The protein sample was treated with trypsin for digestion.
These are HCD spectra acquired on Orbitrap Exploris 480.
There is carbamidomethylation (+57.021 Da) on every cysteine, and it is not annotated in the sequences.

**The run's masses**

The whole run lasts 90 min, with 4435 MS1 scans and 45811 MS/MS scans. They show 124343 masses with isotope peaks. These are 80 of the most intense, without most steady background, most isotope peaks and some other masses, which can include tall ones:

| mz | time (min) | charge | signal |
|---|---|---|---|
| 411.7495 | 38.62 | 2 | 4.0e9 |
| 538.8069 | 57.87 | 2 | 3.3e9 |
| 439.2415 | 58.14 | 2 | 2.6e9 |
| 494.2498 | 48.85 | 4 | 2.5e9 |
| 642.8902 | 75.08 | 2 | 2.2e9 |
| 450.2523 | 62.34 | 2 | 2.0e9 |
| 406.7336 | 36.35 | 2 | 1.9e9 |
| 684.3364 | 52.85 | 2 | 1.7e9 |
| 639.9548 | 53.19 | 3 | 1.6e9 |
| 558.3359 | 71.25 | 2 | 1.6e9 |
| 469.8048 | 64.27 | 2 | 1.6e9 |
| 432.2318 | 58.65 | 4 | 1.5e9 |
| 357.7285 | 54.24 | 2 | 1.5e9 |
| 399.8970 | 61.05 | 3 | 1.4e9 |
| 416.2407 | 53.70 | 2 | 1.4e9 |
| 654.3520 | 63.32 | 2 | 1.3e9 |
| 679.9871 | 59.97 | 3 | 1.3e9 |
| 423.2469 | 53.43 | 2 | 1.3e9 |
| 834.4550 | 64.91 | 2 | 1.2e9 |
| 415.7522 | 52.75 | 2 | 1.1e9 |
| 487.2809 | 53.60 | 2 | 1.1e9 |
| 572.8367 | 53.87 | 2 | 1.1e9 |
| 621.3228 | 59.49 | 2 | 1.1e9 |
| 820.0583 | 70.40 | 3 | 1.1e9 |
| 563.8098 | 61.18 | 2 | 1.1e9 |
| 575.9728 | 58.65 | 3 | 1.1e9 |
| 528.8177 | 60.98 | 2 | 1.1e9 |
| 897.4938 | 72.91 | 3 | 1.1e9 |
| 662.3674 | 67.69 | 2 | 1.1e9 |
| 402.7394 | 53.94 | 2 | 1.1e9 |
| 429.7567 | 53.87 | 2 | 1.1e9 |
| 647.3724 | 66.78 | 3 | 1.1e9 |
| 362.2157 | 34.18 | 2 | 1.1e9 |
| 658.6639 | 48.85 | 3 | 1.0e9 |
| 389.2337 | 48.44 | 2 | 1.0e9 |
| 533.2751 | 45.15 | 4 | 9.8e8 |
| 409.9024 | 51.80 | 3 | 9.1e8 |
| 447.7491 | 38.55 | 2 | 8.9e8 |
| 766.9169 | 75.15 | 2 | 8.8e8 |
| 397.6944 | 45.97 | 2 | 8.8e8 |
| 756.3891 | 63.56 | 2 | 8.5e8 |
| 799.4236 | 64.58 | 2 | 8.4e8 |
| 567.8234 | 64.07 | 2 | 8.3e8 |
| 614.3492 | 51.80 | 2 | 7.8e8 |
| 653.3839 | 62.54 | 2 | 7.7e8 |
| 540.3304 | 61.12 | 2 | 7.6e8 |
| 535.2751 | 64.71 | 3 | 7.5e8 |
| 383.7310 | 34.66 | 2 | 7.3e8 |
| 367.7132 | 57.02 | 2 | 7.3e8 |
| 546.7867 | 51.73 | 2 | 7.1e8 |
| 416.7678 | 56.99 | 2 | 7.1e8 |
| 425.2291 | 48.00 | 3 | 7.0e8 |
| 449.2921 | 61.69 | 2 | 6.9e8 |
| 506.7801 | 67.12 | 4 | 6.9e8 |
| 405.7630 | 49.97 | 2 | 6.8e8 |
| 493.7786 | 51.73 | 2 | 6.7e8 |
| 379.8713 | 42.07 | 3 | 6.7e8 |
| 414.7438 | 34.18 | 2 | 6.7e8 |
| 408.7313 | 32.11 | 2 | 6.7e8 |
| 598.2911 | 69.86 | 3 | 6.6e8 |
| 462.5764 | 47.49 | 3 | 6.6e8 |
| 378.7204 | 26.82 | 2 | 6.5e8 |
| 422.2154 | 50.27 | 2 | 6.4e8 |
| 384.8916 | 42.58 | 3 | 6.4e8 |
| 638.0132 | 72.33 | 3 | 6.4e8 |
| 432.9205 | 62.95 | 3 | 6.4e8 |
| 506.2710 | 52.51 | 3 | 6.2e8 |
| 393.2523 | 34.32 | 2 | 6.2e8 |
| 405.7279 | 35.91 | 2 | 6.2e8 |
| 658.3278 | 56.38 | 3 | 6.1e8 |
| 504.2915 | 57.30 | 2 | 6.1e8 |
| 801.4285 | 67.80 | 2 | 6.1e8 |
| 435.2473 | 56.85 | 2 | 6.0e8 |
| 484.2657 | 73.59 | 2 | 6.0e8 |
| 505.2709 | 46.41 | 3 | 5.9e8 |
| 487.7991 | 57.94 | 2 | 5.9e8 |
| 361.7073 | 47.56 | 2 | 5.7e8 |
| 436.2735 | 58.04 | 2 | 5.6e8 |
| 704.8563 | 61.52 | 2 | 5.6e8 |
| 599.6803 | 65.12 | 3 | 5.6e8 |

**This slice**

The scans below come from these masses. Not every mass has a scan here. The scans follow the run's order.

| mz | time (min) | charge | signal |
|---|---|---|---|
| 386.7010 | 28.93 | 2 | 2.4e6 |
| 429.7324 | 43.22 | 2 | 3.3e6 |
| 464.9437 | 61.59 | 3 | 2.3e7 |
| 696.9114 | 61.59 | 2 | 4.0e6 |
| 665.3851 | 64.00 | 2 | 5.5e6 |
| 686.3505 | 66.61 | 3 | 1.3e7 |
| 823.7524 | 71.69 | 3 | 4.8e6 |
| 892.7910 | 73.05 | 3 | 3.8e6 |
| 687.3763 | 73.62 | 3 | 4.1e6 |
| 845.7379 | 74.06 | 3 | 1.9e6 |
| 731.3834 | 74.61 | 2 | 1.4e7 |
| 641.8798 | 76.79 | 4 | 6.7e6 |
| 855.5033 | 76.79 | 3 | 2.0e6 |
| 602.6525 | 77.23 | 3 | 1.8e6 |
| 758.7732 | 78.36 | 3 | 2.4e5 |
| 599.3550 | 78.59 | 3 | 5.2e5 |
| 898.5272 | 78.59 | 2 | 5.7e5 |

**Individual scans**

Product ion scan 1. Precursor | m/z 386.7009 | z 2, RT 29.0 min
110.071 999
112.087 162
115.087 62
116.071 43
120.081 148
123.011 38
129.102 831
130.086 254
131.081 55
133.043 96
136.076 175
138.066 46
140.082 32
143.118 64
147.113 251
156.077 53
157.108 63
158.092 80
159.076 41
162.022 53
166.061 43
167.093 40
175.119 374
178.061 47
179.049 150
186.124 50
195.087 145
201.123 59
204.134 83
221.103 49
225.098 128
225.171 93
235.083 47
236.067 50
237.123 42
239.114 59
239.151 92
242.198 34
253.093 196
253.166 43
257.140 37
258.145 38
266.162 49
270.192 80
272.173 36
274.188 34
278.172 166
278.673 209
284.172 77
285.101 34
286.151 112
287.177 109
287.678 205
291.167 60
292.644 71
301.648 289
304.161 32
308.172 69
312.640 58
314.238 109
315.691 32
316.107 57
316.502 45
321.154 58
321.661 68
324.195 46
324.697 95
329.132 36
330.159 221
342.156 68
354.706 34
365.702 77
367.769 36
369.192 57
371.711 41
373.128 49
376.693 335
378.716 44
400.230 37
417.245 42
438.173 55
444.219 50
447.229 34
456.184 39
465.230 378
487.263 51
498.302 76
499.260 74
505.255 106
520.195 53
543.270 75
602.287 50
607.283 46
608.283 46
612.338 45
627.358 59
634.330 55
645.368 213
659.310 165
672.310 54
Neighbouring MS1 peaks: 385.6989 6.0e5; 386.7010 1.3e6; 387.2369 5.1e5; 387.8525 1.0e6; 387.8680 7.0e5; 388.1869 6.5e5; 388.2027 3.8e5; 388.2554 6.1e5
Possible peptides:
* LGHSSSGK (99%)
Annotation: 110.071 is imm H | 129.102 is y1-H2O | 465.230 is y5 | 301.648 is y6^2 | 130.086 is y1-NH3 | 147.113 is y1 | 330.159 is y7^2 | 659.310 is y7 | 204.134 is y2 | 292.644 is y6-H2O^2 | 308.172 is b3 | 143.118 is a2 | 291.167 is y3 | 321.154 is y7-H2O^2 | 602.287 is y6 | 186.124 is y2-H2O | 608.283 is b7-H2O

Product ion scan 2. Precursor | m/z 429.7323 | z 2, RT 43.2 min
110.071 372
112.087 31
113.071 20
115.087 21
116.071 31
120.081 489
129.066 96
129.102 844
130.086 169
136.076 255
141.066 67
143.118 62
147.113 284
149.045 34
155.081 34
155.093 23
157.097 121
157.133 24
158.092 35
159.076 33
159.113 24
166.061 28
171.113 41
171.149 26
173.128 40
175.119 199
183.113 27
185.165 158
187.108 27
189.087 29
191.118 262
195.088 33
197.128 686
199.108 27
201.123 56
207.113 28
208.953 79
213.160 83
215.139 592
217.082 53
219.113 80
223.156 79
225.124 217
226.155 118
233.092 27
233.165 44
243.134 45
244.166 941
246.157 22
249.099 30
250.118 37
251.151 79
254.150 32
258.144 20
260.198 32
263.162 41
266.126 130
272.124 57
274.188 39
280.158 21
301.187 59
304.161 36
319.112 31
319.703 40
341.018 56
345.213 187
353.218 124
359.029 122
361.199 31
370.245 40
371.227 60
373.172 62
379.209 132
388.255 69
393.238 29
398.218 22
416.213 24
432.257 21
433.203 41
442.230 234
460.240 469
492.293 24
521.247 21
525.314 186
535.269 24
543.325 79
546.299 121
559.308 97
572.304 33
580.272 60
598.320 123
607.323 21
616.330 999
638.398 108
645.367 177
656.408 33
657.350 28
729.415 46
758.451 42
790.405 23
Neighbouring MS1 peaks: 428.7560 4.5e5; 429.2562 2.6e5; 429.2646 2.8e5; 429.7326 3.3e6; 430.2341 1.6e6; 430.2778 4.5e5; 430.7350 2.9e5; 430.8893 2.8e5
Possible peptides:
* ELGVDTPK (99%)
Annotation: 616.330 is y6 | 244.166 is y2 | 129.102 is y1-H2O | 215.139 is a2 | 460.240 is y4 | 147.113 is y1 | 442.230 is y4-H2O | 225.124 is b2-H2O | 345.213 is y3 | 130.086 is y1-NH3 | 598.320 is y6-H2O | 226.155 is y2-H2O | 559.308 is y5 | 373.172 is GVDT internal | 272.124 is GVD internal | 729.415 is y7 | 243.134 is b2 | 280.158 is y5^2

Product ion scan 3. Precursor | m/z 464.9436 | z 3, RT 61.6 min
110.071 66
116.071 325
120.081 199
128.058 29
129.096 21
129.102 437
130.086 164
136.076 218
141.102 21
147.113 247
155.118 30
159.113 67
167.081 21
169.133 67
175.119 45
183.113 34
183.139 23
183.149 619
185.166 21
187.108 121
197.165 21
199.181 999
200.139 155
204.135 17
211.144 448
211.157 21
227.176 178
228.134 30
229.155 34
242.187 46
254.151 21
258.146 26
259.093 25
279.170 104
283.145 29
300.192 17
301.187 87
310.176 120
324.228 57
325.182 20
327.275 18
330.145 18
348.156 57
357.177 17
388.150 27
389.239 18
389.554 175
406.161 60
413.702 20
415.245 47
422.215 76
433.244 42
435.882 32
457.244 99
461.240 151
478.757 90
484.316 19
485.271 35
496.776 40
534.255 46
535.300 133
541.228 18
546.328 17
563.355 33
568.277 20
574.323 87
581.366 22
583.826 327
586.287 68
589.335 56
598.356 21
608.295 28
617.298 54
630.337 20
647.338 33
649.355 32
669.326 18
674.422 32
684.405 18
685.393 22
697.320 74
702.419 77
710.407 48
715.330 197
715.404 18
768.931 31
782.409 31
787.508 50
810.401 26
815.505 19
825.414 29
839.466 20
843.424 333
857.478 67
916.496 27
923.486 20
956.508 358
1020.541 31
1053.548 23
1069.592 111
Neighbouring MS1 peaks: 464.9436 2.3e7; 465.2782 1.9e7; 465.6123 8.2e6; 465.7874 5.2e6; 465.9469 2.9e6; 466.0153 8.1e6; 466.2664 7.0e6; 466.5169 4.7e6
Possible peptides:
* LIPLIKEEFYK (99%)
Annotation: 199.181 is a2 | 183.149 is IP-CO internal | 211.144 is IP internal | 129.102 is y1-H2O | 956.508 is y7 | 843.424 is y6 | 583.826 is y9^2 | 147.113 is y1 | 136.076 is imm Y | 120.081 is imm F | 715.330 is y5 | 227.176 is b2 | 389.554 is y9^3 | 130.086 is y1-NH3 | 535.300 is y8^2 | 310.176 is y2 | 1069.592 is y8 | 457.244 is y3 | 478.757 is y7^2 | 422.215 is y6^2 | 697.320 is y5-H2O | 586.287 is y4 | 406.161 is EEF internal | 324.228 is b3 | 710.407 is PLIKEE internal | 534.255 is KEEF internal | 242.187 is IK internal | 825.414 is y6-H2O | 388.150 is EEF-H2O internal | 259.093 is EE internal | 581.366 is PLIKE internal | 568.277 is y4-H2O | 413.702 is y6-NH3^2 | 484.316 is LIKE internal
Further peaks fit a co-eluting peptide: KENLIFPYLEK/3 at m/z 465.26, with 258.146 is b2 | 389.239 is y3 | 485.271 is b4 | 598.356 is b5 | 649.355 is y5

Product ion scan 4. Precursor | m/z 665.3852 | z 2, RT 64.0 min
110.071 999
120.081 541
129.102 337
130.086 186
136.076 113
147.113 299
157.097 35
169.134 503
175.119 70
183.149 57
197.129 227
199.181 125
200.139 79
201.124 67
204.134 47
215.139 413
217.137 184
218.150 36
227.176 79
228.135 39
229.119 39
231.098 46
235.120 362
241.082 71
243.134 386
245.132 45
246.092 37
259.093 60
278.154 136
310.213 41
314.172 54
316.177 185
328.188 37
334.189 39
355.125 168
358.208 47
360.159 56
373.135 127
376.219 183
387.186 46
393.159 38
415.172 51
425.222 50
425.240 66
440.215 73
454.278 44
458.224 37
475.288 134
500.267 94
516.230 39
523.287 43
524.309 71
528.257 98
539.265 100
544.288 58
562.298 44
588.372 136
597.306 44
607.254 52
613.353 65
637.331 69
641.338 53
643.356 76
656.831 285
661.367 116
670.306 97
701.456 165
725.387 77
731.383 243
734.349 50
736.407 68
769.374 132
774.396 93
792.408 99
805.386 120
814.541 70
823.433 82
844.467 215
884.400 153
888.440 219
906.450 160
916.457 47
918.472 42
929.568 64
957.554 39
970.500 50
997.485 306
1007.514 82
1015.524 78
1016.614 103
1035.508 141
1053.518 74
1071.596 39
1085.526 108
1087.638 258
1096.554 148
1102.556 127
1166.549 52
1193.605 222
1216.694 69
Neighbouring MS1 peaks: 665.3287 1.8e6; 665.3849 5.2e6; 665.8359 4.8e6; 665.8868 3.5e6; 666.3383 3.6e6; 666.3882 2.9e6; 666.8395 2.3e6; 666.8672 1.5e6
Possible peptides:
* IEASDILLVGTAK (99%)
Annotation: 215.139 is a2 | 243.134 is b2 | 129.102 is y1-H2O | 147.113 is y1 | 1087.638 is y11 | 130.086 is y1-NH3 | 376.219 is y4 | 701.456 is y7 | 588.372 is y6 | 475.288 is y5 | 200.139 is y2-H2O | 814.541 is y8 | 201.124 is y2-NH3 | 929.568 is y9 | 314.172 is b3 | 358.208 is y4-H2O | 387.186 is ASDI internal | 516.230 is b5 | 218.150 is y2
Further peaks fit a co-eluting peptide: HPVIDVMNFMK/2 at m/z 665.84, with 235.120 is b2 | 278.154 is y2 | 334.189 is b3 | 425.222 is y3 | 539.265 is y4 | 562.298 is b5 | 661.367 is b6 | 670.306 is y5 | 769.374 is y6 | 792.408 is b7 | 884.400 is y7 | 906.450 is b8 | 997.485 is y8 | 1053.518 is b9 | 1096.554 is y9 | 1193.605 is y10

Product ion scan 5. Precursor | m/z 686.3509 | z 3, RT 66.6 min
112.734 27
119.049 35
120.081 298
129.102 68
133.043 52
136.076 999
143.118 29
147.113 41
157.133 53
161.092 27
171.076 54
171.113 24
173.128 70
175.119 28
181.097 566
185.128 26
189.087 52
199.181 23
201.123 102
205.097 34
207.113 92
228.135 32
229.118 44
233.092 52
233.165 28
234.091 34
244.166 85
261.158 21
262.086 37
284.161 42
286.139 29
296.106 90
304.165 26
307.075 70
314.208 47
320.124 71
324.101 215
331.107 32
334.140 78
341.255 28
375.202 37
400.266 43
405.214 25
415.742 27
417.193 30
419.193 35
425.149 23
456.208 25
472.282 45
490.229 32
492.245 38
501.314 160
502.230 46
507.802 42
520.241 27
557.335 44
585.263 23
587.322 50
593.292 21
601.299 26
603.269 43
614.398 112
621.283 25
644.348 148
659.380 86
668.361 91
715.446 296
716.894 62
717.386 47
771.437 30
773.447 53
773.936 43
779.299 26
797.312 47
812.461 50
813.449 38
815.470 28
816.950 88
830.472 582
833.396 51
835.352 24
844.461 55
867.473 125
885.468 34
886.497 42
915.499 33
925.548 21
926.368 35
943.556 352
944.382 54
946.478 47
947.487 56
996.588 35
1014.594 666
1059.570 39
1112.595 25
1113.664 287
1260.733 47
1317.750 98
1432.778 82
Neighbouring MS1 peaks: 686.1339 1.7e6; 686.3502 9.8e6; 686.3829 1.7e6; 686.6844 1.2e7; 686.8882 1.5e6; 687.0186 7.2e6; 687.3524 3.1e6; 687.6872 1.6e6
Possible peptides:
* YCTSLDGFVAIDTLTRPK (99%)
Annotation: 136.076 is imm Y | 1014.594 is y9 | 830.472 is y7 | 943.556 is y8 | 120.081 is imm F | 715.446 is y6 | 1113.664 is y10 | 324.101 is b2 | 501.314 is y4 | 867.473 is y16^2 | 614.398 is y5 | 1317.750 is y12 | 296.106 is a2 | 816.950 is y15^2 | 659.380 is y12^2 | 244.166 is y2 | 1432.778 is y13 | 320.124 is DGF internal | 129.102 is y1-H2O | 716.894 is y13^2 | 947.487 is y17^2 | 171.076 is TS-H2O internal | 944.382 is b8 | 157.133 is AI-CO internal | 133.043 is imm C(cam) | 189.087 is TS internal | 812.461 is y7-H2O | 1260.733 is y11 | 797.312 is b7 | 472.282 is y8^2 | 229.118 is LD internal | 557.335 is y10^2 | 400.266 is y3 | 507.802 is y9^2 | 147.113 is y1 | 813.449 is y7-NH3 | 375.202 is GFVA internal | 262.086 is CT internal | 419.193 is DGFV internal | 996.588 is y9-H2O | 926.368 is b8-H2O | 205.097 is GF internal | 234.091 is CT-CO internal | 286.139 is LDG internal | 143.118 is VA-CO internal | 415.742 is y7^2 | 161.092 is TS-CO internal | 304.165 is GFV internal | 779.299 is b7-H2O | 185.128 is AI internal | 171.113 is VA internal | 425.149 is b3 | 925.548 is y8-H2O
Further peaks fit a co-eluting peptide: SLLLLSDNADALK/2 at m/z 686.89, with 201.123 is b2 | 314.208 is b3 | 833.396 is y8 | 946.478 is y9 | 1059.570 is y10

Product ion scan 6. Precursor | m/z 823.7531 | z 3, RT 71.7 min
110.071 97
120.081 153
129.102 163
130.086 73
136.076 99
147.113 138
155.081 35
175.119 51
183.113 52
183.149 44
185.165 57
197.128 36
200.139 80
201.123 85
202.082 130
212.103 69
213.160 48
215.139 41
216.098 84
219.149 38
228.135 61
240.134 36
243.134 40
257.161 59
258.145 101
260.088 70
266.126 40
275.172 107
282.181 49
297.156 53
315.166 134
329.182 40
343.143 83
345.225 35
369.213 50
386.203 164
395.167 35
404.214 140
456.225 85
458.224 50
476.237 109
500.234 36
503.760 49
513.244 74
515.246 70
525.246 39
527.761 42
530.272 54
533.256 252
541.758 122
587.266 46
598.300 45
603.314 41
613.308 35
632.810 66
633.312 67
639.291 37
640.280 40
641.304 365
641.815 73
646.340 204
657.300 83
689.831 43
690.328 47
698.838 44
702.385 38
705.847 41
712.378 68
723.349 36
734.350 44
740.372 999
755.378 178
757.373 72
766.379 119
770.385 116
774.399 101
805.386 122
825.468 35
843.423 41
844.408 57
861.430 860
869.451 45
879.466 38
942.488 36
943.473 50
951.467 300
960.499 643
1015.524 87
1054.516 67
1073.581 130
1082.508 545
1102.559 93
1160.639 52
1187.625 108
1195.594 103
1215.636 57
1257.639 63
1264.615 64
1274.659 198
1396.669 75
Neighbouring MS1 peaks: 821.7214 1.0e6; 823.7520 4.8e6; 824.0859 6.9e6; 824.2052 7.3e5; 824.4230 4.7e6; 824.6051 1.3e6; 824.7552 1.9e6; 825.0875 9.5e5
Possible peptides:
* VFEHQVPGGMISNLVSQLEEQK (99%)
Annotation: 740.372 is b6 | 861.430 is y7 | 960.499 is y8 | 1082.508 is b10 | 641.304 is b5 | 951.467 is b9 | 533.256 is y4 | 646.340 is y5 | 1274.659 is y11 | 755.378 is b14^2 | 386.203 is y3-H2O | 129.102 is y1-H2O | 120.081 is imm F | 404.214 is y3 | 147.113 is y1 | 315.166 is ISN internal | 1073.581 is y9 | 202.082 is SN internal | 541.758 is b10^2 | 476.237 is b9^2 | 1187.625 is y10 | 275.172 is y2 | 1195.594 is b11 | 774.399 is y6 | 258.145 is y2-NH3 | 110.071 is imm H | 456.225 is PGGMI internal | 201.123 is IS internal | 216.098 is SQ internal | 343.143 is PGGM internal | 200.139 is QV-CO internal | 1396.669 is b13 | 513.244 is b4 | 130.086 is y1-NH3 | 641.815 is b12^2 | 757.373 is y6-NH3 | 515.246 is y4-H2O | 212.103 is PGG internal | 712.378 is a6 | 633.312 is b12-H2O^2 M+1 | 1054.516 is a10 | 632.810 is b12-H2O^2 | 1264.615 is b12-H2O | 1257.639 is y11-NH3 | 228.135 is QV internal | 257.161 is y2-H2O | 185.165 is LV-CO internal | 844.408 is y7-NH3 | 297.156 is ISN-H2O internal | 183.113 is IS-H2O internal | 458.224 is SQLE internal | 943.473 is y8-NH3 | 213.160 is LV internal | 690.328 is b13-NH3^2 | 598.300 is b11^2 | 698.838 is b13^2 | 689.831 is b13-H2O^2 | 215.139 is LE-CO internal | 843.423 is y7-H2O | 329.182 is SQL internal | 243.134 is LE internal | 266.126 is HQ internal | 219.149 is a2 | 197.128 is VP internal | 500.234 is QLEE internal | 723.349 is b6-NH3 | 942.488 is y8-H2O | 395.167 is EHQ internal | 155.081 is PG internal | 613.308 is a5

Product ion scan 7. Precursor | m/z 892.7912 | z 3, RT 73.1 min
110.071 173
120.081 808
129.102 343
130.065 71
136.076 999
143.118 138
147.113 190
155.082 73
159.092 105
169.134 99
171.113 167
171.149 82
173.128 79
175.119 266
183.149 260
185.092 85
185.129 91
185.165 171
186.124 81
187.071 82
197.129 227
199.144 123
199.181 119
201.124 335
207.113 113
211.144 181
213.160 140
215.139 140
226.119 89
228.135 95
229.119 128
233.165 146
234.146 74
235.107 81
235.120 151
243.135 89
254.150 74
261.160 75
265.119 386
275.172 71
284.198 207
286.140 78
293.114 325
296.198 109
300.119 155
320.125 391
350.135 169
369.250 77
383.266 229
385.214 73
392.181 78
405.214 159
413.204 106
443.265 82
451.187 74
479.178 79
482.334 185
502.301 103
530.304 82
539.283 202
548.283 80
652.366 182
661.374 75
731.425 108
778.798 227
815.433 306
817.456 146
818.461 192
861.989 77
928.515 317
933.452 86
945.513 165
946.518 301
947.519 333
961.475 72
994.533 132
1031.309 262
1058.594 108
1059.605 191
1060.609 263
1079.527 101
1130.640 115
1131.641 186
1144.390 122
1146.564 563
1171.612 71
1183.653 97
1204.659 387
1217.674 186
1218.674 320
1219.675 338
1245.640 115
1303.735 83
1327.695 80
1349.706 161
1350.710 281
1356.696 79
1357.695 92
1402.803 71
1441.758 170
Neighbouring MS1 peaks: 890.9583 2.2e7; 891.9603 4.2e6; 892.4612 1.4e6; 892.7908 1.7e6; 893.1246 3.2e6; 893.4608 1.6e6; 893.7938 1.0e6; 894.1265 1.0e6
Possible peptides:
* YEGEPIPHLAELGENVIYLGTFSK (90%)
Annotation: 136.076 is imm Y | 120.081 is imm F | 265.119 is a2 | 129.102 is y1-H2O | 293.114 is b2 | 928.515 is y8 | 815.433 is y7 | 539.283 is y5 | 147.113 is y1 | 652.366 is y6 | 110.071 is imm H | 350.135 is b3 | 994.533 is y18^2 | 548.283 is PHLAE internal | 1327.695 is y12 | 479.178 is b4 | 451.187 is a4 | 234.146 is y2
Further peaks fit a co-eluting peptide: VALVVVPDYQLSLAIGK/2 at m/z 893.03, with 171.113 is b2 | 284.198 is b3 | 383.266 is b4 | 482.334 is b5 | 1204.659 is y11 | 1303.735 is y12 | 1402.803 is y13

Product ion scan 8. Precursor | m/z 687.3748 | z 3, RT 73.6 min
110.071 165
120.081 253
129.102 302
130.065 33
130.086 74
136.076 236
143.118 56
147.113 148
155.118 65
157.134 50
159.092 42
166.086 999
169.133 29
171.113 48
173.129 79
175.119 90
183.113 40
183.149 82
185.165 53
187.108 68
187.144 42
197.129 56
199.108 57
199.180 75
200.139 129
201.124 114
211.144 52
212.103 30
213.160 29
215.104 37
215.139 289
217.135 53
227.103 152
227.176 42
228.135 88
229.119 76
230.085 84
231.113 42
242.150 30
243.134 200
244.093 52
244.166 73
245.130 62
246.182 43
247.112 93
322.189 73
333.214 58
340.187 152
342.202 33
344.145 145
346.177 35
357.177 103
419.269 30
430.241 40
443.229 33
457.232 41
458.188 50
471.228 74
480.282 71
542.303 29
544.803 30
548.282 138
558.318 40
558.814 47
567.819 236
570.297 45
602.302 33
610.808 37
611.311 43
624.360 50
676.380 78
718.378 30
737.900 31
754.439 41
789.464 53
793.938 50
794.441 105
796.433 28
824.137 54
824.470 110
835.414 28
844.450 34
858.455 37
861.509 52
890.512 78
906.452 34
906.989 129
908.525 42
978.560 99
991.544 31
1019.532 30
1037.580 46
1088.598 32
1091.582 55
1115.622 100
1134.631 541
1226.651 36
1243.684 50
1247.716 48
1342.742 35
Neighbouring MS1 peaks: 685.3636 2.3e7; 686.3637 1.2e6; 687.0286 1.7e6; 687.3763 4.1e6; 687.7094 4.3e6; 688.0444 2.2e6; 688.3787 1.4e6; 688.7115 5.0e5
Possible peptides:
* LENLDDLLPFTIKPEFR (99%)
Annotation: 1134.631 is y9 | 215.139 is a2 | 120.081 is imm F | 567.819 is y9^2 | 243.134 is b2 | 344.145 is LDD internal | 548.282 is y4 | 357.177 is b3 | 175.119 is y1 | 890.512 is y7 | 676.380 is y5 | 322.189 is y2 | 789.464 is y6 | 624.360 is y10^2 | 458.188 is NLDD internal | 1247.716 is y10 | 558.814 is y9-H2O^2 | 1037.580 is y8 | 457.232 is LDDL internal | 346.177 is PFT internal | 342.202 is DLL internal

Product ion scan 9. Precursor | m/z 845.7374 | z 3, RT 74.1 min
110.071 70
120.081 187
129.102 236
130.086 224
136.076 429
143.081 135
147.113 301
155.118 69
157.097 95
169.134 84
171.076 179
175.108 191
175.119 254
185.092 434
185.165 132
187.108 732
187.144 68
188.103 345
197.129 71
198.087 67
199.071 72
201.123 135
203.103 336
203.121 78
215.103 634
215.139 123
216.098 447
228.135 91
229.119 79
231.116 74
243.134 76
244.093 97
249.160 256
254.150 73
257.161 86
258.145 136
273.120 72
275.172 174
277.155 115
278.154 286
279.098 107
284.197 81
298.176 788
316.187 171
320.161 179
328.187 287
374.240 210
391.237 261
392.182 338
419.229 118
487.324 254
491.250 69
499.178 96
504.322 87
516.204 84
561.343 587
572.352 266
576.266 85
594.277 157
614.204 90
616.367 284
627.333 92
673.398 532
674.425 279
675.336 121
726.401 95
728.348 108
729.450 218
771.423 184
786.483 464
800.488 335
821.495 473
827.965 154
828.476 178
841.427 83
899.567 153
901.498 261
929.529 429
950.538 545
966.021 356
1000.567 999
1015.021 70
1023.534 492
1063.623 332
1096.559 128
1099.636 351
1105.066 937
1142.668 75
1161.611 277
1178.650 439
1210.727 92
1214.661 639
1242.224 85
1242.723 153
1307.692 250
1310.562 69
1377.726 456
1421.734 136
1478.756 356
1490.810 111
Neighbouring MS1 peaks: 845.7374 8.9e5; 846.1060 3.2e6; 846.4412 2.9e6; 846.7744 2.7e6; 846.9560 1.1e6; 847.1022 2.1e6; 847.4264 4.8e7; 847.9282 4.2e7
Possible peptides: no reliable match

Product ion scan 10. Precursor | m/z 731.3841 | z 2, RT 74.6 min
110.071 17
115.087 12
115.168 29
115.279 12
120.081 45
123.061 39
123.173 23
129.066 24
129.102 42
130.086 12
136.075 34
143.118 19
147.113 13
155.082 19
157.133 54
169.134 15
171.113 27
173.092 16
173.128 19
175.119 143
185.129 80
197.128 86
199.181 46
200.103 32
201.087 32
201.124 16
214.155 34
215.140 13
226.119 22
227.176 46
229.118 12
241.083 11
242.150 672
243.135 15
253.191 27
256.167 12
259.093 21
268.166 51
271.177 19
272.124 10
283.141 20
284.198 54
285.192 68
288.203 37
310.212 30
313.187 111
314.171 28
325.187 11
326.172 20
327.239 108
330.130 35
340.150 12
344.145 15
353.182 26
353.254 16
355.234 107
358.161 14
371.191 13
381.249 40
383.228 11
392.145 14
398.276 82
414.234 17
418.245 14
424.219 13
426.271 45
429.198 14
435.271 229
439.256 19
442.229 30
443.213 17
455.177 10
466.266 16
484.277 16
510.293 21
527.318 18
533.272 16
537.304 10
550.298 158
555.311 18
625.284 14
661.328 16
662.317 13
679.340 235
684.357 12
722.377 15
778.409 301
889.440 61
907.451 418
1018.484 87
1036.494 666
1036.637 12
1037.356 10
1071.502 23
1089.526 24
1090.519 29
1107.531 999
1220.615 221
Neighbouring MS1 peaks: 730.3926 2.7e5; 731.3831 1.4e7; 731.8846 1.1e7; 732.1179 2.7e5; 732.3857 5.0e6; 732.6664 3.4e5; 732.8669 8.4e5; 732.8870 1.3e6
Possible peptides:
* AGLLAEEVEDFLR (99%)
Annotation: 1107.531 is y9 | 242.150 is b3 | 1036.494 is y8 | 907.451 is y7 | 778.409 is y6 | 679.340 is y5 | 435.271 is y3 | 1220.615 is y10 | 550.298 is y4 | 175.119 is y1 | 327.239 is a4 | 355.234 is b4 | 1018.484 is y8-H2O | 398.276 is a5 | 185.129 is LA internal | 889.440 is y7-H2O | 157.133 is LA-CO internal | 284.198 is GLL internal | 199.181 is LL-CO internal | 227.176 is LL internal | 426.271 is b5 | 120.081 is imm F | 288.203 is y2 | 330.130 is AEE internal | 214.155 is a3 | 201.087 is AE internal | 314.171 is LAE internal | 171.113 is GL internal | 129.066 is b2 | 1089.526 is y9-H2O | 259.093 is EE internal | 143.118 is GL-CO internal | 271.177 is y2-NH3 | 555.311 is b6 | 527.318 is a6 | 443.213 is LAEE internal | 201.124 is EV-CO internal | 533.272 is y4-NH3 | 661.328 is y5-H2O | 173.092 is AE-CO internal | 344.145 is VED internal | 722.377 is p-H2O^2 | 358.161 is EEV internal | 418.245 is y3-NH3 | 392.145 is EDF internal | 429.198 is AEEV internal | 662.317 is y5-NH3 | 229.118 is EV internal | 684.357 is b7 | 340.150 is EEV-H2O internal | 241.083 is EE-H2O internal | 537.304 is b6-H2O

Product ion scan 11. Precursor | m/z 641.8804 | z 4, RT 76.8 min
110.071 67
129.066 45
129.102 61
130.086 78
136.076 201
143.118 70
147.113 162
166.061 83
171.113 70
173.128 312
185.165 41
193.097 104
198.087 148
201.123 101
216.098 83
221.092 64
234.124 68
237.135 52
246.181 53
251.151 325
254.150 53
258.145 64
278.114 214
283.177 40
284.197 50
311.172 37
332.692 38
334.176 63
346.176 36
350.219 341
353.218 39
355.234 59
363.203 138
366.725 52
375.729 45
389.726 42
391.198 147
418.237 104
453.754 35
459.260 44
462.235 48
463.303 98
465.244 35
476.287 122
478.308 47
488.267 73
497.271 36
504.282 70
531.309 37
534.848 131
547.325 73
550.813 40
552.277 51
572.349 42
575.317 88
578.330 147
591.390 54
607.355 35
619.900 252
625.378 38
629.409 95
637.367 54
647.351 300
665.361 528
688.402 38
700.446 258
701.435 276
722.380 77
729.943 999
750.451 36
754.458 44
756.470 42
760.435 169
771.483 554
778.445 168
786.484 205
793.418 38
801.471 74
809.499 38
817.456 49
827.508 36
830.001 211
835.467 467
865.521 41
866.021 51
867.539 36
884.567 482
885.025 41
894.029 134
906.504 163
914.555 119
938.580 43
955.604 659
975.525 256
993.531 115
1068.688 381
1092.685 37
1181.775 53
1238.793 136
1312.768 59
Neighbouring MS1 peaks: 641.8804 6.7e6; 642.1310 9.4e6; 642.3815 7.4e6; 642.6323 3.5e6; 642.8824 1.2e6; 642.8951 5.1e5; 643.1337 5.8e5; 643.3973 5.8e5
Possible peptides:
* IHVIDSLGASLGYGLLALAANRLVK (99%)
Annotation: 729.943 is y14^2 | 955.604 is y9 | 771.483 is y7 | 665.361 is b6 | 884.567 is y8 | 835.467 is b8 | 1068.688 is y10 | 350.219 is b3 | 251.151 is b2 | 173.128 is SL-CO internal | 647.351 is b6-H2O | 701.435 is y13^2 | 700.446 is y6 | 975.525 is b10-H2O | 619.900 is y12^2 | 278.114 is GYG internal | 830.001 is y16^2 | 786.484 is y15^2 | 136.076 is imm Y | 760.435 is b7-H2O | 778.445 is b7 | 906.504 is b9 | 147.113 is y1 | 198.087 is GAS-H2O internal | 391.198 is LGYG internal | 578.330 is b5 | 1238.793 is y12 | 894.029 is y18^2 | 534.848 is y10^2 | 993.531 is b10 | 193.097 is GY-CO internal | 418.237 is b8^2 | 201.123 is SL internal | 463.303 is b4 | 629.409 is y5 | 216.098 is GAS internal | 130.086 is y1-NH3 | 488.267 is b10-H2O^2 | 171.113 is LG internal | 143.118 is LG-CO internal | 110.071 is imm H | 258.145 is SLG internal | 221.092 is GY internal | 334.176 is LGY internal | 129.102 is y1-H2O | 355.234 is GLLA internal | 637.367 is a6 | 591.390 is y11^2 | 1181.775 is y11 | 246.181 is y2 | 237.135 is HV internal | 866.021 is y17^2 M+1 | 284.197 is GLL internal | 817.456 is b8-H2O | 478.308 is y9^2 | 129.066 is GA internal | 754.458 is y7-NH3 | 938.580 is y9-NH3 | 389.726 is b7^2 | 885.025 is y18-H2O^2 | 865.521 is y17^2 | 867.539 is y8-NH3 | 750.451 is a7 | 497.271 is b10^2 | 465.244 is HVID internal | 453.754 is b9^2

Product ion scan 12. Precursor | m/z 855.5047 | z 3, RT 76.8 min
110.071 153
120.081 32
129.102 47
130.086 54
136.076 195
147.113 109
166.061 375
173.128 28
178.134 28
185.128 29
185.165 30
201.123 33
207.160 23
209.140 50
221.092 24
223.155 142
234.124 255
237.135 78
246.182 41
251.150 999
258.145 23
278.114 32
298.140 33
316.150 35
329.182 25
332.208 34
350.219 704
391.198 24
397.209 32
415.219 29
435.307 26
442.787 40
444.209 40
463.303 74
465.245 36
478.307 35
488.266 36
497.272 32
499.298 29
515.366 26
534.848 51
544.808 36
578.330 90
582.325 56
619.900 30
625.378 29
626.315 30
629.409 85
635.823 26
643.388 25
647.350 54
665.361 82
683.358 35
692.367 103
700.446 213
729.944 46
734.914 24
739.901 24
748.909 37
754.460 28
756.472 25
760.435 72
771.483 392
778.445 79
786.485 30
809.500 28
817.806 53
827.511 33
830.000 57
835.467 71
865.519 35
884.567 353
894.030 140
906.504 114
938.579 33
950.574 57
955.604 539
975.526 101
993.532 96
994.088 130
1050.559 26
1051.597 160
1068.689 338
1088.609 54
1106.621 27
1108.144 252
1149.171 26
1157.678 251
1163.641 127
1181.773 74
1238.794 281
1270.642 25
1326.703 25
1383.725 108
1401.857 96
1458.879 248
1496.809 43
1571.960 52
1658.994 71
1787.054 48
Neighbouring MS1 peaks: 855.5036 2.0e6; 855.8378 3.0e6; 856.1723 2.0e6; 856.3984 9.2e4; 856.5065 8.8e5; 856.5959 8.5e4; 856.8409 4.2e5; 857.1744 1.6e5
Same neutral mass as scan 11, in a different charge state and at about the same time. Recurring here: that scan's y11, y12, y12^2, y14^2, y15^2, y16^2, y17^2 and y18^2.
Possible peptides:
* IHVIDSLGASLGYGLLALAANRLVK (99%)
Annotation: 251.150 is b2 | 350.219 is b3 | 955.604 is y9 | 771.483 is y7 | 884.567 is y8 | 1068.689 is y10 | 1238.794 is y12 | 1108.144 is y22^2 | 1157.678 is y23^2 | 1458.879 is y14 | 700.446 is y6 | 136.076 is imm Y | 1051.597 is y21^2 | 110.071 is imm H | 223.155 is a2 | 894.030 is y18^2 | 994.088 is y20^2 | 1163.641 is b12 | 906.504 is b9 | 147.113 is y1 | 1383.725 is b14 | 692.367 is b14^2 | 975.526 is b10-H2O | 993.532 is b10 | 1401.857 is y13 | 578.330 is b5 | 629.409 is y5 | 665.361 is b6 | 778.445 is b7 | 237.135 is HV internal | 463.303 is b4 | 1181.773 is y11 | 760.435 is b7-H2O | 1658.994 is y16 | 835.467 is b8 | 950.574 is y19^2 | 830.000 is y16^2 | 582.325 is b12^2 | 130.086 is y1-NH3 | 647.350 is b6-H2O | 1088.609 is b11-H2O | 817.806 is y24^3 | 1571.960 is y15 | 534.848 is y10^2 | 209.140 is HV-CO internal | 1787.054 is y18 | 129.102 is y1-H2O | 729.944 is y14^2 | 1496.809 is b15 | 246.182 is y2 | 442.787 is y8^2 | 748.909 is b15^2 | 465.245 is HVID internal | 488.266 is b10-H2O^2 | 544.808 is b11-H2O^2 | 478.307 is y9^2 | 316.150 is IDS internal | 683.358 is b14-H2O^2 | 865.519 is y17^2 | 332.208 is b3-H2O | 938.579 is y9-NH3 | 298.140 is IDS-H2O internal | 201.123 is SL internal | 497.272 is b10^2 | 278.114 is GYG internal | 619.900 is y12^2 | 786.485 is y15^2 | 415.219 is VIDS internal | 185.128 is LA internal | 754.460 is y7-NH3 | 173.128 is SL-CO internal | 1106.621 is b11 | 435.307 is a4 | 515.366 is y4 | 1149.171 is y23-NH3^2 | 329.182 is SLGA internal | 1326.703 is b13 | 391.198 is LGYG internal | 739.901 is b15-H2O^2 | 221.092 is GY internal | 258.145 is SLG internal

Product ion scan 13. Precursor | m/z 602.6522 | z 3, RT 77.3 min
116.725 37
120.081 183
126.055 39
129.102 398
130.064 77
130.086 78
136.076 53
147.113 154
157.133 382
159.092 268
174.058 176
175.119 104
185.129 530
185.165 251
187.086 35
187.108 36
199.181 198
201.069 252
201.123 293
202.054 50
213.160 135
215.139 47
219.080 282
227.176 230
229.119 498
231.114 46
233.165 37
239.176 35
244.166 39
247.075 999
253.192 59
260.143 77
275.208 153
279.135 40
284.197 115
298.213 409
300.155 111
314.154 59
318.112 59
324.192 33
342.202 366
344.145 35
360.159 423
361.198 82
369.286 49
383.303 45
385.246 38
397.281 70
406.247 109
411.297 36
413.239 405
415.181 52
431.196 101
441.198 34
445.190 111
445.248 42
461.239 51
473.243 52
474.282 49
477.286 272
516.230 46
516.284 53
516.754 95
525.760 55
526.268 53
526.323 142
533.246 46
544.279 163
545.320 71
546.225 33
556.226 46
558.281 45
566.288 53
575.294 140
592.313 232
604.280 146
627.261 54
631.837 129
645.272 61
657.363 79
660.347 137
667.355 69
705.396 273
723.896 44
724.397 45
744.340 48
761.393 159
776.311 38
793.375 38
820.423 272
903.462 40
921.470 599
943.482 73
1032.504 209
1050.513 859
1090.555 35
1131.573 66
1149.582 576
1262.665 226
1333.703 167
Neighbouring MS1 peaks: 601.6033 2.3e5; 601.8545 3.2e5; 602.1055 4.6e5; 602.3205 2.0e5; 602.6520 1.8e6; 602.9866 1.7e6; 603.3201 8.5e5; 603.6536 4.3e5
Possible peptides:
* MDLLALVETDLDAMKK (99%)
Annotation: 247.075 is b2 | 1050.513 is y9 | 921.470 is y8 | 1149.582 is y10 | 185.129 is LA internal | 229.119 is DL internal | 360.159 is b3 | 298.213 is LLA internal | 413.239 is DLLA internal | 129.102 is y1-H2O | 157.133 is LA-CO internal | 342.202 is DLL internal | 201.123 is DL-CO internal | 219.080 is a2 | 705.396 is y6 | 477.286 is y4 | 820.423 is y7 | 185.165 is LV-CO internal | 592.313 is y5 | 227.176 is LL internal | 1262.665 is y11 | 1032.504 is y9-H2O | 199.181 is LL-CO internal | 1333.703 is y12 | 544.279 is b5 | 147.113 is y1 | 275.208 is y2 | 575.294 is y10^2 | 213.160 is LV internal | 631.837 is y11^2 | 284.197 is ALV internal | 445.190 is VETD internal | 300.155 is LDA internal | 406.247 is y3 | 431.196 is LDAM internal | 516.754 is y9-H2O^2 | 657.363 is b6 | 130.086 is y1-NH3 | 260.143 is MK internal | 397.281 is LALV internal | 667.355 is y12^2 | 1131.573 is y10-H2O | 318.112 is DAM internal | 525.760 is y9^2 | 516.284 is a5 | 566.288 is y10-H2O^2 | 526.268 is b5-H2O | 473.243 is b4 | 415.181 is DLDA internal | 461.239 is y8^2 | 724.397 is y13^2 M+1 | 723.896 is y13^2 | 445.248 is a4 | 903.462 is y8-H2O | 411.297 is LLAL internal | 344.145 is DLD internal

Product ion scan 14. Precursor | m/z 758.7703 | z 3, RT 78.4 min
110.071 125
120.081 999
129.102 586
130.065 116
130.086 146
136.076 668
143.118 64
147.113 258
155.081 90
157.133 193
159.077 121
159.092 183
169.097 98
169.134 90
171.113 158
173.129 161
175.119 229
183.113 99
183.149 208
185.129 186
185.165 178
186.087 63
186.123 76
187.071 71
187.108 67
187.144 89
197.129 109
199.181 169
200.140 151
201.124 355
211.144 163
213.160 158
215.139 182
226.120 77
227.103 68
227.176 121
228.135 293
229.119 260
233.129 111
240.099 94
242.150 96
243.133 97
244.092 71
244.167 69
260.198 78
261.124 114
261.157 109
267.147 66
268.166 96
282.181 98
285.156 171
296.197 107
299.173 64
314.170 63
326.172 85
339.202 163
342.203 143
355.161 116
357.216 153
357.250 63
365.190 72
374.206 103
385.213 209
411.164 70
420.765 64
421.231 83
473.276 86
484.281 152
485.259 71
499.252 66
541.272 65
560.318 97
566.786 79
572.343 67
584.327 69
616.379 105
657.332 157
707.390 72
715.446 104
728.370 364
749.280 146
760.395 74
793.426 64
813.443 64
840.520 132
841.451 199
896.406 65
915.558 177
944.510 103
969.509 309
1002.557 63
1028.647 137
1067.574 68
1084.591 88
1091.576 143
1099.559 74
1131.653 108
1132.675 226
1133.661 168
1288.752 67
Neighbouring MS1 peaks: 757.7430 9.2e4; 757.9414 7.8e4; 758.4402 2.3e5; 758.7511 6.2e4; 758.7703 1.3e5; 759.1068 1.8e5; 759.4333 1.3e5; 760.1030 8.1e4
Possible peptides:
* RGNTLDAIQYLLSLVINKNK selected as M+1 (99%)
Annotation: 136.076 is imm Y | 129.102 is y1-H2O | 728.370 is b7 | 969.509 is b9 | 147.113 is y1 | 841.451 is b8 | 915.558 is y8 | 657.332 is b6 | 130.086 is y1-NH3 | 1028.647 is y9 | 261.157 is y2 | 616.379 is y5 | 715.446 is y6 | 421.231 is b8^2 | 566.786 is b10^2 | 485.259 is b9^2

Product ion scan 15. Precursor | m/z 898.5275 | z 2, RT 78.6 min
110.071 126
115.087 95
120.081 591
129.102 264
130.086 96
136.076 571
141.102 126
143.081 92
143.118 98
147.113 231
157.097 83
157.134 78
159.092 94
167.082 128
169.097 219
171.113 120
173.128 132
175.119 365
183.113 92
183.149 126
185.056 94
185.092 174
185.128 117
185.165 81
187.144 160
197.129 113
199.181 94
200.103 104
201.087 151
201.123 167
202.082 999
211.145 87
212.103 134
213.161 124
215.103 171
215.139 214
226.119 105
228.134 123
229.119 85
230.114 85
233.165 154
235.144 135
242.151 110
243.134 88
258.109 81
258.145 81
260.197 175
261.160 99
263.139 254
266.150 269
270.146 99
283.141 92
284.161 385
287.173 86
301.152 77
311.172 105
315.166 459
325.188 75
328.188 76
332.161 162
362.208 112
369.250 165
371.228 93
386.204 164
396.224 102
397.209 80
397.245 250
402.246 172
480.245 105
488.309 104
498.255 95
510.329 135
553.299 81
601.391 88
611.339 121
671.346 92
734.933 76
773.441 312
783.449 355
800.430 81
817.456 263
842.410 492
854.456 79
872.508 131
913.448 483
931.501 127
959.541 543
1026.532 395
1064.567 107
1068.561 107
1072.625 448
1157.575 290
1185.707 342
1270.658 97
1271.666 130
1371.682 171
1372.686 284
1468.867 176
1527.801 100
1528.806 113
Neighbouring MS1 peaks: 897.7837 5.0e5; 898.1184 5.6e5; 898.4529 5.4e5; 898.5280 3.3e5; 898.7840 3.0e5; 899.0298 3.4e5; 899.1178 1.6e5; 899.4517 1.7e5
Possible peptides:
* VDIPSVILSVGDIVEIK (99%)
Annotation: 959.541 is y9 | 1072.625 is y10 | 1185.707 is y11 | 773.441 is y7 | 129.102 is y1-H2O | 147.113 is y1 | 1468.867 is y14 | 260.197 is y2 | 215.103 is b2 | 872.508 is y8 | 611.339 is b6 | 488.309 is y4 | 130.086 is y1-NH3 | 371.228 is y3-H2O | 601.391 is y5 | 328.188 is b3 | 734.933 is y14^2

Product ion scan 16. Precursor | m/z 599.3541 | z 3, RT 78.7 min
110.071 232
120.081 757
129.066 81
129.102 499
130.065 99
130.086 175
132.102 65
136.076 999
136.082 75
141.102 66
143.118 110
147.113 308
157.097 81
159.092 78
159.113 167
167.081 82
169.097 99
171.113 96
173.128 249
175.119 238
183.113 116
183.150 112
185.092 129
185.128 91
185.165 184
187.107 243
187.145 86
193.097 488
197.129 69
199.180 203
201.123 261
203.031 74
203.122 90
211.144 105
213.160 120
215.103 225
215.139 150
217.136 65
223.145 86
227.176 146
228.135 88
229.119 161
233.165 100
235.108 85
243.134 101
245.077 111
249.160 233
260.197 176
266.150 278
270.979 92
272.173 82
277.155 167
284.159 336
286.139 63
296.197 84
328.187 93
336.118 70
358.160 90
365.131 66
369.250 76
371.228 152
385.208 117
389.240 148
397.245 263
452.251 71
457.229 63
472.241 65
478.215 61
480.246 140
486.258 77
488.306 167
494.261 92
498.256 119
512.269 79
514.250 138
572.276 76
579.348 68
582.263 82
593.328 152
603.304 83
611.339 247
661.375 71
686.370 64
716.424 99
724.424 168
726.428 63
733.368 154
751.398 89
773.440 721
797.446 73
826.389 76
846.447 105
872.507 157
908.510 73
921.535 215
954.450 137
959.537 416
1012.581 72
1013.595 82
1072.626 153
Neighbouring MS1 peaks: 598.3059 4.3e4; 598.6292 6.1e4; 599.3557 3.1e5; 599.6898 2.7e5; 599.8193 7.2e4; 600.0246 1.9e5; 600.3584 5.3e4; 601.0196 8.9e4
Same neutral mass as scan 15, at another charge and at about the same time. Shared peaks include that scan's b6, y1, y2, y4, y7, y8, y9 and y10.
Possible peptides:
* VDIPSVILSVGDIVEIK (99%)
Annotation: 773.440 is y7 | 129.102 is y1-H2O | 959.537 is y9 | 284.159 is PSV internal | 147.113 is y1 | 266.150 is PSV-H2O internal | 397.245 is IPSV internal | 611.339 is b6 | 187.107 is a2 | 215.103 is b2 | 260.197 is y2 | 130.086 is y1-NH3 | 724.424 is b7 | 488.306 is y4 | 872.507 is y8 | 1072.626 is y10 | 371.228 is y3-H2O | 593.328 is b6-H2O | 389.240 is y3 | 385.208 is VGDI internal | 716.424 is y6 | 328.187 is b3 | 494.261 is b5-H2O | 512.269 is b5 | 726.428 is y14-NH3^2 | 286.139 is GDI internal | 457.229 is DIVE internal

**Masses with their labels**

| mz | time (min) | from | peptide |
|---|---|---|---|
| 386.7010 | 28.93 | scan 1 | LGHSSSGK |
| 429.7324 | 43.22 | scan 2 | ELGVDTPK |
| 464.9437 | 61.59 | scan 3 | LIPLIKEEFYK |
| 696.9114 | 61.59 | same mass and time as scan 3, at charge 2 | LIPLIKEEFYK |
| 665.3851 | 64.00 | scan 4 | IEASDILLVGTAK |
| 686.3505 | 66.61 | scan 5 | YCTSLDGFVAIDTLTRPK |
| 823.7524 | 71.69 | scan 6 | VFEHQVPGGMISNLVSQLEEQK |
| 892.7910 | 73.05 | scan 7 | YEGEPIPHLAELGENVIYLGTFSK |
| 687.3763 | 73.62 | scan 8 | LENLDDLLPFTIKPEFR |
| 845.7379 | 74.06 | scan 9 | unknown |
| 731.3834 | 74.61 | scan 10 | AGLLAEEVEDFLR |
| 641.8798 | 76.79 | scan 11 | IHVIDSLGASLGYGLLALAANRLVK |
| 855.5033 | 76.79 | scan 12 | IHVIDSLGASLGYGLLALAANRLVK |
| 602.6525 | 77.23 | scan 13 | MDLLALVETDLDAMKK |
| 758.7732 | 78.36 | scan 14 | RGNTLDAIQYLLSLVINKNK selected as M+1 |
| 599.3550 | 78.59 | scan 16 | VDIPSVILSVGDIVEIK |
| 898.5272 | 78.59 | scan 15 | VDIPSVILSVGDIVEIK |